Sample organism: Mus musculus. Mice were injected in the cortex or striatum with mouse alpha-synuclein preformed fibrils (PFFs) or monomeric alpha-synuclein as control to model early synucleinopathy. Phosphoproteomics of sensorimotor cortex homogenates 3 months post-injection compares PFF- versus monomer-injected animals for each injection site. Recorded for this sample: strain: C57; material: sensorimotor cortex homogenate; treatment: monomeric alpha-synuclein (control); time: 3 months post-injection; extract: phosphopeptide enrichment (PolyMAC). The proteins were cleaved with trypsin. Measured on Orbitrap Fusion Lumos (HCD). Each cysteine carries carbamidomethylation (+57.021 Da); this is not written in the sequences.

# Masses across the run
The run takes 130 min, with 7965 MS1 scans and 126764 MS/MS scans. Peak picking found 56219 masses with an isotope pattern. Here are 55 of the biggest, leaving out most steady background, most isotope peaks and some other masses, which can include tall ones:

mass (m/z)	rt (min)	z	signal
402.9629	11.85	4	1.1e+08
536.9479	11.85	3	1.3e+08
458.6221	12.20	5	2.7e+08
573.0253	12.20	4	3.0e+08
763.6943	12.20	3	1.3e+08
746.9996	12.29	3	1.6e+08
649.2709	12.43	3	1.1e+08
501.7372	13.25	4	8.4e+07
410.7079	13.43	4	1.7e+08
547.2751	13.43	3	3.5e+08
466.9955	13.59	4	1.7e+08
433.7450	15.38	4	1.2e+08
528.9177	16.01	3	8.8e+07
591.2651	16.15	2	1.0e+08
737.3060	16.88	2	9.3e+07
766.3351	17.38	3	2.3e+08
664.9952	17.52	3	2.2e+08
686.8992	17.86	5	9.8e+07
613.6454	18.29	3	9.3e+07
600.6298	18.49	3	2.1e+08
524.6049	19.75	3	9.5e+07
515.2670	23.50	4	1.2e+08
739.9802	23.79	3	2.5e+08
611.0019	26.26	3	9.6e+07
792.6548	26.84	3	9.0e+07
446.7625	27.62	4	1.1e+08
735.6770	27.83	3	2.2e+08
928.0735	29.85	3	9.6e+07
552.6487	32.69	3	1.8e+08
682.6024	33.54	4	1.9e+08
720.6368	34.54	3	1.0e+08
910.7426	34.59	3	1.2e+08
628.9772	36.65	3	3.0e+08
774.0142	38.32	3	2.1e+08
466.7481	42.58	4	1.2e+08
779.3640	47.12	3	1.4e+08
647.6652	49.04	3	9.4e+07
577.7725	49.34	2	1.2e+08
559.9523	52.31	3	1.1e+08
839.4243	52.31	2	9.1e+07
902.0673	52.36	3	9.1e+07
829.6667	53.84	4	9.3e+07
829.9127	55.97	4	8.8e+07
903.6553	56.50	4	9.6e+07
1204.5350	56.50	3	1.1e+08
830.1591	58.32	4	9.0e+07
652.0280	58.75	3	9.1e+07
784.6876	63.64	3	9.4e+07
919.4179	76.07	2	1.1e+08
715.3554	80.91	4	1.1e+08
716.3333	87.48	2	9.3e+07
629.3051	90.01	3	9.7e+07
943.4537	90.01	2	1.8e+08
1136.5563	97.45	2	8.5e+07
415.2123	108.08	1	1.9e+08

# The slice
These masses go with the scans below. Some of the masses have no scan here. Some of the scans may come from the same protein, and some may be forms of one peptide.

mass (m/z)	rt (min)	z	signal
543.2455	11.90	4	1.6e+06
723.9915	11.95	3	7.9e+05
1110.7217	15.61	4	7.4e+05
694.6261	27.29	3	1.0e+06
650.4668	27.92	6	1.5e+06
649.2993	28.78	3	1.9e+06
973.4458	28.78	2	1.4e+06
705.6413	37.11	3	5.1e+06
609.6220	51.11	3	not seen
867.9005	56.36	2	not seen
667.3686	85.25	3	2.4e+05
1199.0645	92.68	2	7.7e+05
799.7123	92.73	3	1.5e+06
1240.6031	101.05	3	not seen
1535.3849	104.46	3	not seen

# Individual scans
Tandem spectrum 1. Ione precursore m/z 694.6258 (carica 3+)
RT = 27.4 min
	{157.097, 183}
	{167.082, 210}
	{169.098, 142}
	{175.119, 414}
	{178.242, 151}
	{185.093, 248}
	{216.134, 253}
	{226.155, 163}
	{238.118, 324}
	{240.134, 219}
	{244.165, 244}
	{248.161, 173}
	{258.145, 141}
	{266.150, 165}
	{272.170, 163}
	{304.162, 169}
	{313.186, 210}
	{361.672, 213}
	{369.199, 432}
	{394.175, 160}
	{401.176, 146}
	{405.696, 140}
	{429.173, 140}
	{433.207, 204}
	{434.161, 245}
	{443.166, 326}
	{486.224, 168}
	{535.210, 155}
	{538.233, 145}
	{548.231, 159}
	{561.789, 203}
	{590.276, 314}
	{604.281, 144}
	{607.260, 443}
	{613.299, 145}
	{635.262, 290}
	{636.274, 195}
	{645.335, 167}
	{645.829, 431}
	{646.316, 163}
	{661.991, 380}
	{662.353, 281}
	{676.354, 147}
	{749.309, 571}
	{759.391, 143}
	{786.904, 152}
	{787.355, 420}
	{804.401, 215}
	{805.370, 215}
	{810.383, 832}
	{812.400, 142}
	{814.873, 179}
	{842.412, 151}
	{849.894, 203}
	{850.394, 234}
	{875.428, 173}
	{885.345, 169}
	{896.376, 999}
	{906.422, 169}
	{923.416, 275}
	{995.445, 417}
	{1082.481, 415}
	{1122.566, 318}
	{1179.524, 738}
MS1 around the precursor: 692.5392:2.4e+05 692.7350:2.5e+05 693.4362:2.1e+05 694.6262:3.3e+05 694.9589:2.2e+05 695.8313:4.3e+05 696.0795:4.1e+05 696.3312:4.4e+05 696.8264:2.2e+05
Peak annotations:
896.376 → y_7+
1179.524 → y_10+
749.309 → y_6+
607.260 → b_5-H3PO4+
995.445 → y_8+
1082.481 → y_9+
175.119 → y_1+
443.166 → b_7-H2O++
590.276 → y_10++
635.262 → y_5+
805.370 → b_7-H3PO4+
433.207 → y_3+
304.162 → y_2+
548.231 → y_4+
535.210 → b_9-H2O++
401.176 → b_3+
538.233 → b_4+
Top hit: ERDHS(ph)PTPSVFNSDEER (high, 95%) / ERDHSPT(ph)PSVFNSDEER (very low, 5%)
The doubt is over which residue is modified.

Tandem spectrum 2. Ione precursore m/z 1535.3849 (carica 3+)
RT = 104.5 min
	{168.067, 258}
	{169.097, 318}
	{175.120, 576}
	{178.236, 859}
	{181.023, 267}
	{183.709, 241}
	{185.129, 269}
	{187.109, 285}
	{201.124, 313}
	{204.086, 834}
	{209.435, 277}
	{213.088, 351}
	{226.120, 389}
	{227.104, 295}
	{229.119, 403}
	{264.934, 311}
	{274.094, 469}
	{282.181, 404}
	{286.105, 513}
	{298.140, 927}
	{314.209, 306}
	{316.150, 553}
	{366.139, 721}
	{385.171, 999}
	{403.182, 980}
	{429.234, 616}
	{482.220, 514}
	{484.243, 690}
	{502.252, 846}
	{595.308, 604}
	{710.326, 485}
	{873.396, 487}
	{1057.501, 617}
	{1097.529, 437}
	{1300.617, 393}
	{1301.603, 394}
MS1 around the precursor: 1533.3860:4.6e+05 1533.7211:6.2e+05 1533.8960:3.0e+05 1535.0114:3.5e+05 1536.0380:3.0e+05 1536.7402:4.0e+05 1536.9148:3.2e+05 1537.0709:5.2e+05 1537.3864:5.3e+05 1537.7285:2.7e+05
Peak annotations:
385.171 → b_4-H2O+
403.182 → b_4+
298.140 → int(DTV-H2O)
502.252 → b_5+
484.243 → b_5-H2O+
1057.501 → y_8+
429.234 → int(TVVE)
595.308 → y_4+
175.120 → y_1+
316.150 → int(DTV)
482.220 → y_3+
873.396 → y_6+
710.326 → y_5+
229.119 → int(VE)
1300.617 → y_10+
169.097 → b_2-H2O+
201.124 → int(TV)
314.209 → int(LSI)
227.104 → int(EP)
187.109 → b_2+
185.129 → int(AL)
Top hit: VSDTVVEPYNAVLSIHQLIENTDACFCIDNEALYDICFR (high, 90%)

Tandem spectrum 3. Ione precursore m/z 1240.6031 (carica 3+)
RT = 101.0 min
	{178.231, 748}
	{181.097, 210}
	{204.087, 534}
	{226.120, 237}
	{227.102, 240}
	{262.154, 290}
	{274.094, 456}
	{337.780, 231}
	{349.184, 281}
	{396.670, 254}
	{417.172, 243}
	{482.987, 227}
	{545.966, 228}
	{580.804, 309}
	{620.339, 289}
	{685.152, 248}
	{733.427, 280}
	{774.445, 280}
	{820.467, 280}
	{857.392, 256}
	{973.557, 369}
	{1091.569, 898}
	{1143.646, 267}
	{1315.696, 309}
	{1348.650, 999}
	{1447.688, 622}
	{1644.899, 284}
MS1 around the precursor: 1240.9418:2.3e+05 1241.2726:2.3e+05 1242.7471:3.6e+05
Peak annotations:
1348.650 → y_14-H3PO4+
1091.569 → y_11+
973.557 → b_8+
1315.696 → b_12+
580.804 → y_12-H3PO4++
262.154 → y_2+
620.339 → y_6+
349.184 → y_3+
774.445 → b_6+
820.467 → y_8+
733.427 → y_7+
1143.646 → b_10+
Top hit: LRDLLYAQGLGDITDMTNALVGMS(ph)PSSSLSALSSR (high, 90%)

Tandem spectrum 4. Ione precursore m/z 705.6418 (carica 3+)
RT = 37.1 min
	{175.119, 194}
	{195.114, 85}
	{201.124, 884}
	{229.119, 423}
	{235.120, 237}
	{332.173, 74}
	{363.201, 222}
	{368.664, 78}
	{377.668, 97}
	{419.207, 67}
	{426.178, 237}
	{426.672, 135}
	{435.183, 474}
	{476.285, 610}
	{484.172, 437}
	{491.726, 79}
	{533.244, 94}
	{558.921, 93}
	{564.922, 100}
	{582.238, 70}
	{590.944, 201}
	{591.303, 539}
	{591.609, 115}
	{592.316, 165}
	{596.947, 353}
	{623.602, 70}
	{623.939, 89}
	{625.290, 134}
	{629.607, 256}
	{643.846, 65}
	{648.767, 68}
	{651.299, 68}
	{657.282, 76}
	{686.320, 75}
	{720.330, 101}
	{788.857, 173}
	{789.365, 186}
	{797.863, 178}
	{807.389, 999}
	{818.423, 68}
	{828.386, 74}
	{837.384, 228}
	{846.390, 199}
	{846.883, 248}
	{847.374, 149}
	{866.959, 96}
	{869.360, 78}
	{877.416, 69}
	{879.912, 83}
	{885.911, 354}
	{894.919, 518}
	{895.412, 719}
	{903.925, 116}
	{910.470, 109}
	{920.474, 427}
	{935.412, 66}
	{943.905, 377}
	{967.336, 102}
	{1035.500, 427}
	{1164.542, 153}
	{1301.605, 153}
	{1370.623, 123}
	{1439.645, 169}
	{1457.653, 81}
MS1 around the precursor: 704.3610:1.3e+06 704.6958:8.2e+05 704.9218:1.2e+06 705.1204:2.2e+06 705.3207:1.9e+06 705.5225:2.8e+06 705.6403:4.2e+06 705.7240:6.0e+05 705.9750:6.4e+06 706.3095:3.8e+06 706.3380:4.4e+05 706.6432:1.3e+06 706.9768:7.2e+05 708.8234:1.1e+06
Peak annotations:
807.389 → y_7+
201.124 → a_2+
895.412 → y_16-H3PO4++ M+1
476.285 → y_4+
894.919 → y_16-H3PO4++
1035.500 → y_9+
920.474 → y_8+
229.119 → b_2+
943.905 → y_16++
629.607 → y_16+++
235.120 → int(PH)
363.201 → y_3+
846.390 → y_15-H3PO4++
175.119 → y_1+
797.863 → y_14-H3PO4++
1164.542 → y_10+
1301.605 → y_11+
1370.623 → y_12-H3PO4+
195.114 → int(PP)
1457.653 → y_13-H3PO4+
491.726 → b_9-H3PO4++
332.173 → int(PPH)
651.299 → y_11++
419.207 → int(PPHS)
Top hit: VEPPHSS(ph)HEDLTDDLSTR (moderate, 75%) / VEPPHS(ph)SHEDLTDDLSTR (very low, 25%)
The doubt is over which residue is modified.

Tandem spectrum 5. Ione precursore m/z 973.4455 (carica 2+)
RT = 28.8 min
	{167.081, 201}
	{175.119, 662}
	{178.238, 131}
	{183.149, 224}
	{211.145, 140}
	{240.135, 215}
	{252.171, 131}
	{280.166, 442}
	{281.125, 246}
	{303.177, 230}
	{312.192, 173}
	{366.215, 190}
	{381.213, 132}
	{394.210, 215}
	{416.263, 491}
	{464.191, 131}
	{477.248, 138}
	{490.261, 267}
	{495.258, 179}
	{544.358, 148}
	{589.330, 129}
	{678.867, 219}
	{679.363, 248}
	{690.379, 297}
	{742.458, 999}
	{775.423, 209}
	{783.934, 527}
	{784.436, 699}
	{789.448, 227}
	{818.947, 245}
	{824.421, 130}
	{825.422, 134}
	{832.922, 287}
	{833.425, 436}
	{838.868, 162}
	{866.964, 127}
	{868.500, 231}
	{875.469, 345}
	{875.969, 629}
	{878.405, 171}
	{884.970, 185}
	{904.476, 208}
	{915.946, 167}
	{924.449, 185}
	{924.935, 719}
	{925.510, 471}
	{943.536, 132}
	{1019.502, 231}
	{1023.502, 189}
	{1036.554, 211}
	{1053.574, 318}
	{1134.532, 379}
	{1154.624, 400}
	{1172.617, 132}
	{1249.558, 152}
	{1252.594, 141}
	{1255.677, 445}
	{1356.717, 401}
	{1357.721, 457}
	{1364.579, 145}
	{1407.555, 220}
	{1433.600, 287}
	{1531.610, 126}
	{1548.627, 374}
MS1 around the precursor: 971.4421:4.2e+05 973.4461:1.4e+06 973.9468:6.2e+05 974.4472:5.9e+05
Peak annotations:
742.458 → y_6+
784.436 → y_15-H3PO4++ M+1
175.119 → y_1+
783.934 → y_15-H3PO4++
416.263 → y_3+
1357.721 → y_13-H3PO4+ M+1
1255.677 → y_12-H3PO4+
833.425 → y_15++ M+1
1356.717 → y_13-H3PO4+
1154.624 → y_11-H3PO4+
1134.532 → y_10-NH3+
1053.574 → y_10-H3PO4+
832.922 → y_15++
679.363 → y_13-H3PO4++ M+1
281.125 → b_4-H3PO4+
868.500 → y_8-H3PO4+
303.177 → y_2+
183.149 → int(PL-CO)
678.867 → y_13-H3PO4++
394.210 → b_5-H3PO4+
1023.502 → y_9+
924.449 → prec-H3PO4++
495.258 → b_6-H3PO4+
312.192 → int(PLT)
544.358 → y_4+
1252.594 → y_11+
211.145 → int(PL)
Top hit: GGS(ph)PLTTTQGGS(ph)PTKLQR (very high, 99%)

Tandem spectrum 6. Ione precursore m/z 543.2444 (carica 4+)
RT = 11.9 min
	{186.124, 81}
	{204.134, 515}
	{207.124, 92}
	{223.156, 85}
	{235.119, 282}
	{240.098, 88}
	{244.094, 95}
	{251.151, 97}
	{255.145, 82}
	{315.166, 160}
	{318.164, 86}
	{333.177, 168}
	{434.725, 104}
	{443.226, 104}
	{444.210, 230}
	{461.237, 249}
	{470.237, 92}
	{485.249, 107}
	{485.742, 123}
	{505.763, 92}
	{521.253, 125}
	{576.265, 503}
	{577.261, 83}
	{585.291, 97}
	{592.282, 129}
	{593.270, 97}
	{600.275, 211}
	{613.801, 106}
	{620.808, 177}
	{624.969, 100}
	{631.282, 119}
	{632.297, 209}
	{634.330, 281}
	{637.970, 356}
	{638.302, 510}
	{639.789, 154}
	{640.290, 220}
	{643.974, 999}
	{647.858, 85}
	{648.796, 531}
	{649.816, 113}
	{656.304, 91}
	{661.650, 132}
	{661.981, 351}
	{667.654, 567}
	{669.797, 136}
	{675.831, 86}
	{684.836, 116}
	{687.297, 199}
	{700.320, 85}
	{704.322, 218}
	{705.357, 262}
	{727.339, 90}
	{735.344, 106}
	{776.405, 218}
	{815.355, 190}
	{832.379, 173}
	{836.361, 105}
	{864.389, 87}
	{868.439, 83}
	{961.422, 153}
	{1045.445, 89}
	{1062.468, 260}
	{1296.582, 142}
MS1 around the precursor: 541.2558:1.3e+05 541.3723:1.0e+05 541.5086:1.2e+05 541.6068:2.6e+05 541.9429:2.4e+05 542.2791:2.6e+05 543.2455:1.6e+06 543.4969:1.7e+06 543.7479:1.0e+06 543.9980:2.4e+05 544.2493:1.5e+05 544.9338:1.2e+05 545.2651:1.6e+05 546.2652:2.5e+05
Peak annotations:
648.796 → y_11++
204.134 → y_2+
576.265 → y_5+
235.119 → int(PH)
1062.468 → y_9+
461.237 → y_4+
444.210 → y_4-NH3+
640.290 → y_11-NH3++
704.322 → y_6+
776.405 → b_8-H3PO4+
600.275 → y_10++
687.297 → y_6-NH3+
815.355 → y_7-NH3+
620.808 → b_12-H3PO4++
832.379 → y_7+
333.177 → y_3+
315.166 → y_3-H2O+
639.789 → y_11-H2O++
961.422 → y_8+
1296.582 → y_11+
669.797 → b_12++
684.836 → b_13-H3PO4++
443.226 → y_4-H2O+
593.270 → int(PHTEQ)
251.151 → int(HI)
244.094 → int(QD)
505.763 → b_10-H3PO4++
207.124 → int(PH-CO)
1045.445 → y_9-NH3+
700.320 → y_18+++
223.156 → int(HI-CO)
186.124 → y_2-H2O+
Top hit: AAGS(ph)KEHIPHTEQQDQEGK (very high, 99%)

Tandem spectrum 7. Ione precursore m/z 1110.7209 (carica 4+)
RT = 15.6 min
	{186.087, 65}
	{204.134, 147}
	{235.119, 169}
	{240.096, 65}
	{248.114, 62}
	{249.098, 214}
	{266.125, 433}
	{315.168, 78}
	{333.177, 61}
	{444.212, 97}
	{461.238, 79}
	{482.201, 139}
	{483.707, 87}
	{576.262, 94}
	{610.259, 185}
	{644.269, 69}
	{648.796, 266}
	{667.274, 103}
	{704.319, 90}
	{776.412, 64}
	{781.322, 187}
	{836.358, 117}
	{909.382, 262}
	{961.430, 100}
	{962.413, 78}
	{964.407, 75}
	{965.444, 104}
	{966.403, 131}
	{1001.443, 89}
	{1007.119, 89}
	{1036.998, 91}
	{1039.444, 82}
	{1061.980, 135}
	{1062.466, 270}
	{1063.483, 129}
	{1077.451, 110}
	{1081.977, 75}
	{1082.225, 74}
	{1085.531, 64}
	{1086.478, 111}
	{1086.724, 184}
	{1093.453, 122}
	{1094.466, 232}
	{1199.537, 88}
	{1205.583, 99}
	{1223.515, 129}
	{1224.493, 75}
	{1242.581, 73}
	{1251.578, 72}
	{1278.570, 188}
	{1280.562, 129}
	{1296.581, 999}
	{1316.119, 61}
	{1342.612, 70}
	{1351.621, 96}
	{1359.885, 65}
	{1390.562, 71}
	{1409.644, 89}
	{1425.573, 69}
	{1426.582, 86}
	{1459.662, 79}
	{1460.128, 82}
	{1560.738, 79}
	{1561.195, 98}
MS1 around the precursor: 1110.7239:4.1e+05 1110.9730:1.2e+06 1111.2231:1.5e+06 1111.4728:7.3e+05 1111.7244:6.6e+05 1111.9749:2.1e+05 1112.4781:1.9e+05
Relative to scan 6, the neutral mass is about 2269.91 Da heavier. Recurring here: that scan's y_3+, y_4+, y_5+, y_6+, y_8+, y_9+, y_11+ and y_11++.
Peak annotations:
1296.581 → y_11+
266.125 → b_2+
1062.466 → y_9+
648.796 → y_11++
909.382 → b_8+
1094.466 → b_10+
249.098 → b_2-NH3+
1278.570 → y_11-H2O+
781.322 → b_7+
610.259 → b_5+
235.119 → int(PH)
204.134 → y_2+
482.201 → b_4+
966.403 → b_9+
1223.515 → b_11+
1077.451 → b_10-NH3+
965.444 → y_17-H3PO4++
667.274 → b_6+
961.430 → y_8+
444.212 → y_4-NH3+
576.262 → y_5+
704.319 → y_6+
1409.644 → y_12+
1199.537 → y_10+
483.707 → b_9++
1426.582 → b_13+ M+1
461.238 → y_4+
315.168 → y_3-H2O+
1425.573 → b_13+
186.087 → int(QG)
248.114 → b_2-H2O+
333.177 → y_3+
Top hit: HQSEQGNQGQESDSEAEGEDKAAGS(ph)KEHIPHTEQQDQEGK (moderate, 70%) / HQSEQGNQGQESDS(ph)EAEGEDKAAGSKEHIPHTEQQDQEGK (very low, 20%) / HQSEQGNQGQES(ph)DSEAEGEDKAAGSKEHIPHTEQQDQEGK (very low, 5%)
The doubt is over which residue is modified.

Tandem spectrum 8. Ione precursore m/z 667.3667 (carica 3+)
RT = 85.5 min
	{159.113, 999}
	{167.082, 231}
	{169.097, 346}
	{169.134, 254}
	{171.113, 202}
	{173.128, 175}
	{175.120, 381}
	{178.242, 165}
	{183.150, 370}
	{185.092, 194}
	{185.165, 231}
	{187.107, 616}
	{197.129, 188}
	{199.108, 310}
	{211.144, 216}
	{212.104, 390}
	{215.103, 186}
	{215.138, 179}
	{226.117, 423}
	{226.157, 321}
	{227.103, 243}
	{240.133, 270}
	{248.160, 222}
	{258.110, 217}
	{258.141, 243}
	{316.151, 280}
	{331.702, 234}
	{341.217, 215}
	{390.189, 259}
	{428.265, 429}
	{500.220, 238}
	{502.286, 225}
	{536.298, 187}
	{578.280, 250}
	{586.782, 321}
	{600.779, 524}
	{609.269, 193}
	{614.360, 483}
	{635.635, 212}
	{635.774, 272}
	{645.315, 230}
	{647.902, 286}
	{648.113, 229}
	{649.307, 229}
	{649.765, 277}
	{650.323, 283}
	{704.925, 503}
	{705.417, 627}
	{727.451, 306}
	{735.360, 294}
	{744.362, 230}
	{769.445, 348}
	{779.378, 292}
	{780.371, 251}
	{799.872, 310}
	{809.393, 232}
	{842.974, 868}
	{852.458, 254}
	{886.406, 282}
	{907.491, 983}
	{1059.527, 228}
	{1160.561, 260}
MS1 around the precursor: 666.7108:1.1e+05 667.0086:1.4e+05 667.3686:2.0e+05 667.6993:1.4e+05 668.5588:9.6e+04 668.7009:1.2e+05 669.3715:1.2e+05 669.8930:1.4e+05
Peak annotations:
159.113 → a_2+
907.491 → y_16++
842.974 → y_15++
187.107 → b_2+
704.925 → y_13++
614.360 → y_6+
428.265 → y_4+
175.120 → y_1+
769.445 → y_14++
169.097 → b_2-H2O+
727.451 → y_7+
316.151 → b_3+
1160.561 → b_10+
1059.527 → b_9+
Top hit: SVEFEPVRDTLLSVPGVR (very high, 99%)

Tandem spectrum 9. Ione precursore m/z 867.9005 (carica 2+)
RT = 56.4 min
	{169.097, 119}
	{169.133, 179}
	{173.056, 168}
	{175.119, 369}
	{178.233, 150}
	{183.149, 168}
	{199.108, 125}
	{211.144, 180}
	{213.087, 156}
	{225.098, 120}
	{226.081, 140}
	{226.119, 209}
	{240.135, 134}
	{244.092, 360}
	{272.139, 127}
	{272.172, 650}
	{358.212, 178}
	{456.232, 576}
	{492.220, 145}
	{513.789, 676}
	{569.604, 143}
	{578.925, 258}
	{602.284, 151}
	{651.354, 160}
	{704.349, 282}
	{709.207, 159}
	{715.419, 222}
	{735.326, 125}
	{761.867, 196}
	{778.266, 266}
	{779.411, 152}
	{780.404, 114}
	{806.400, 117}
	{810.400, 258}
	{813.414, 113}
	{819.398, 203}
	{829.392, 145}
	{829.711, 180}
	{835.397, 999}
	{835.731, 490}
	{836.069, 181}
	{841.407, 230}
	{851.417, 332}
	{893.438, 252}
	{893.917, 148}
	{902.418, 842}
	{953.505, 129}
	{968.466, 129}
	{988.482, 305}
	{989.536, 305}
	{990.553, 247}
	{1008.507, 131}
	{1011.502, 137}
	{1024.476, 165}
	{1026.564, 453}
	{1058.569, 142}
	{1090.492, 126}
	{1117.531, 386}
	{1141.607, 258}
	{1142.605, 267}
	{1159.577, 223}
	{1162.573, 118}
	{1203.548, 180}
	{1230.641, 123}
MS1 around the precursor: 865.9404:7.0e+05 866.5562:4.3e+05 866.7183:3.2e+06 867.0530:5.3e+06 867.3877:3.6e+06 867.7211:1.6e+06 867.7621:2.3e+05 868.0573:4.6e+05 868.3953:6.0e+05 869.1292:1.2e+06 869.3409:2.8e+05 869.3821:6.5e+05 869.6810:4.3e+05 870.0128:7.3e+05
Peak annotations:
272.172 → y_2+
175.119 → y_1+
244.092 → b_3+
989.536 → y_8+
173.056 → b_2+
651.354 → y_5+
779.411 → y_6+
1058.569 → y_9-H3PO4+
226.081 → b_3-H2O+
1230.641 → y_11-H3PO4+
Top hit: DGAYATS(ph)PLQHLEPR (high, 90%) / DGAYAT(ph)SPLQHLEPR (very low, 10%)
The doubt is over which residue is modified.

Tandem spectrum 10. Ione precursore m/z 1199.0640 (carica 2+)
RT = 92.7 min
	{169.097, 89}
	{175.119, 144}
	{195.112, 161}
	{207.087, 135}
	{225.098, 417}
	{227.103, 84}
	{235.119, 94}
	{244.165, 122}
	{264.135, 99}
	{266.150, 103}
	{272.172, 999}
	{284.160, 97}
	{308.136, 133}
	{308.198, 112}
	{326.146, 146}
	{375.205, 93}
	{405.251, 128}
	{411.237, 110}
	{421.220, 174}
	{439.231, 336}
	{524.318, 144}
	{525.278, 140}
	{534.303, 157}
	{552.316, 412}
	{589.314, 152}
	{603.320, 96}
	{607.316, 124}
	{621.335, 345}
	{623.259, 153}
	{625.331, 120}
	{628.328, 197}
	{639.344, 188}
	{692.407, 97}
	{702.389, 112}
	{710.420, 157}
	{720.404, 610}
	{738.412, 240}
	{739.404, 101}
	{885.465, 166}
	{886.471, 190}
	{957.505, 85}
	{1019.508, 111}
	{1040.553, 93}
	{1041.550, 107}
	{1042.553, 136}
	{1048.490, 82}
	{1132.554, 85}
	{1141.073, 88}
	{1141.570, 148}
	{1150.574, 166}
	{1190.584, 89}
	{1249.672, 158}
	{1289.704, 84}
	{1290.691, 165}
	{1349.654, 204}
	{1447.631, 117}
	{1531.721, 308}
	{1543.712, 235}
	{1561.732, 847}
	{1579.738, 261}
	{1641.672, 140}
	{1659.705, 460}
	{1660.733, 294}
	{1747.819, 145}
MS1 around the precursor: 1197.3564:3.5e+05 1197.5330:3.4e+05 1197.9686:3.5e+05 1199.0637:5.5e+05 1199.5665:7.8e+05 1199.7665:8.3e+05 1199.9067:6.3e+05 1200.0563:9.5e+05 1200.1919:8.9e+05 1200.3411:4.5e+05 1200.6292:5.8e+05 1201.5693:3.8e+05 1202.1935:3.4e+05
Peak annotations:
272.172 → y_2+
1561.732 → y_15-H3PO4+
720.404 → b_7-H2O+
1659.705 → y_15+
225.098 → b_2+
552.316 → b_5+
621.335 → b_6-H2O+
439.231 → b_4+
738.412 → b_7+
1349.654 → y_13-H3PO4+
639.344 → b_6+
421.220 → b_4-H2O+
710.420 → a_7+
534.303 → b_5-H2O+
623.259 → y_5+
326.146 → b_3+
1747.819 → y_17-H3PO4+
175.119 → y_1+
524.318 → a_5+
525.278 → y_5-H3PO4+
207.087 → b_2-H2O+
308.136 → b_3-H2O+
1447.631 → y_13+
1019.508 → b_10-H2O+
411.237 → a_4+
266.150 → int(SVP-H2O)
284.160 → int(SVP)
1048.490 → y_10-H3PO4+
Top hit: HSTLLSVPDSTLASMFSPSS(ph)PR (high, 95%)

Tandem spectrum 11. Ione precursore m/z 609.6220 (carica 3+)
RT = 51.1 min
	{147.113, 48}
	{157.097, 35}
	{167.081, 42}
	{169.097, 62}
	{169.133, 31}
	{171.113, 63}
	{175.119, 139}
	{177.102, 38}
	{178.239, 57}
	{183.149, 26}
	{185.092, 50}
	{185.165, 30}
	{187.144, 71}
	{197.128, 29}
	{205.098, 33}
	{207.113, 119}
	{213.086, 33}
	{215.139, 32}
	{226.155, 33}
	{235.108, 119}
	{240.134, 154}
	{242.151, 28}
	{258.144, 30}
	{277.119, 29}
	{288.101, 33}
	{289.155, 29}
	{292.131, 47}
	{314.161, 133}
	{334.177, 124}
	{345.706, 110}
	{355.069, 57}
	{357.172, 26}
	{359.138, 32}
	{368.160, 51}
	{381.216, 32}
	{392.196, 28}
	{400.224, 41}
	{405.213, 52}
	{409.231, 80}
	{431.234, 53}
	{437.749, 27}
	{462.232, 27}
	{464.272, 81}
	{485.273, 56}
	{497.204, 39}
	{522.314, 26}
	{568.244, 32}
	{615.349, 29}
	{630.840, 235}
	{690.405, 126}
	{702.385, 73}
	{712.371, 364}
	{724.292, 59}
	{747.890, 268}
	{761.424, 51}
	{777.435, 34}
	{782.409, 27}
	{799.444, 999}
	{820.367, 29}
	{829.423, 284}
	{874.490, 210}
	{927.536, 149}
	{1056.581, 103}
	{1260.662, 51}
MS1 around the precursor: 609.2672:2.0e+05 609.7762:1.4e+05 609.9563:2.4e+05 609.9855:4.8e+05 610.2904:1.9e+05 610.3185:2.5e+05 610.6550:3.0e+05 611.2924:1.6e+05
Peak annotations:
874.490 → y_8+
175.119 → y_1+
690.405 → y_6+
345.706 → y_6++
409.231 → y_3+
777.435 → y_7+
437.749 → y_8++
522.314 → y_4+
Top hit: QSS(ph)QDDVLPSPALPHR (low, 45%) / QS(ph)SQDDVLPSPALPHR (low, 45%)
The doubt is over which residue is modified.
Probable second peptide in the scan: GIYAYGFEKPSAIQQR (3+), giving b_2+ 171.113, b_3+ 334.177, b_4+ 405.213, y_3+ 431.234, y_6+ 702.385, y_7+ 799.444, y_8+ 927.536, y_9+ 1056.581, y_11+ 1260.662

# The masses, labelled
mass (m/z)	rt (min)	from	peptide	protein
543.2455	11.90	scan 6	AAGS(ph)KEHIPHTEQQDQEGK	Sparcl1
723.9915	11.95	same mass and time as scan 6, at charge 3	AAGS(ph)KEHIPHTEQQDQEGK	Sparcl1
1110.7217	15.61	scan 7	HQSEQGNQGQESDSEAEGEDKAAGS(ph)KEHIPHTEQQDQEGK (site uncertain)	Sparcl1
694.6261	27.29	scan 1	ERDHS(ph)PTPSVFNSDEER (site uncertain)	Fip1l1
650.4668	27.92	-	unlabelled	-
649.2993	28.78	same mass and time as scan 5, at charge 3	GGS(ph)PLTTTQGGS(ph)PTKLQR	Ctnnd2
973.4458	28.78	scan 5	GGS(ph)PLTTTQGGS(ph)PTKLQR	Ctnnd2
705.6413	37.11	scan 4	VEPPHSS(ph)HEDLTDDLSTR (site uncertain)	Tmem94
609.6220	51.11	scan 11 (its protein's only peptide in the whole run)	QSS(ph)QDDVLPSPALPHR (site uncertain)	Cacna1d (rests on one peptide)
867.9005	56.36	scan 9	DGAYATS(ph)PLQHLEPR (site uncertain)	RIKEN cDNA B630019K06 gene (Q7TNS5)
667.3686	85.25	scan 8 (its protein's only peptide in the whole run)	SVEFEPVRDTLLSVPGVR	Slc30a3 (rests on one peptide)
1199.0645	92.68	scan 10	HSTLLSVPDSTLASMFSPSS(ph)PR	Kctd8
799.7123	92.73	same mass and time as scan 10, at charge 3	HSTLLSVPDSTLASMFSPSS(ph)PR	Kctd8
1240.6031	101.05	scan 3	LRDLLYAQGLGDITDMTNALVGMS(ph)PSSSLSALSSR	Kif1a
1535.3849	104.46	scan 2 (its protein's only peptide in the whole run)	VSDTVVEPYNAVLSIHQLIENTDACFCIDNEALYDICFR	Tubb1 (rests on one peptide)

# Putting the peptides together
- Scans 6 and 7: 2 peptides of SPARC-like protein 1 (Sparcl1, P70663). These scans cover residues 259-298 of its 650 residues.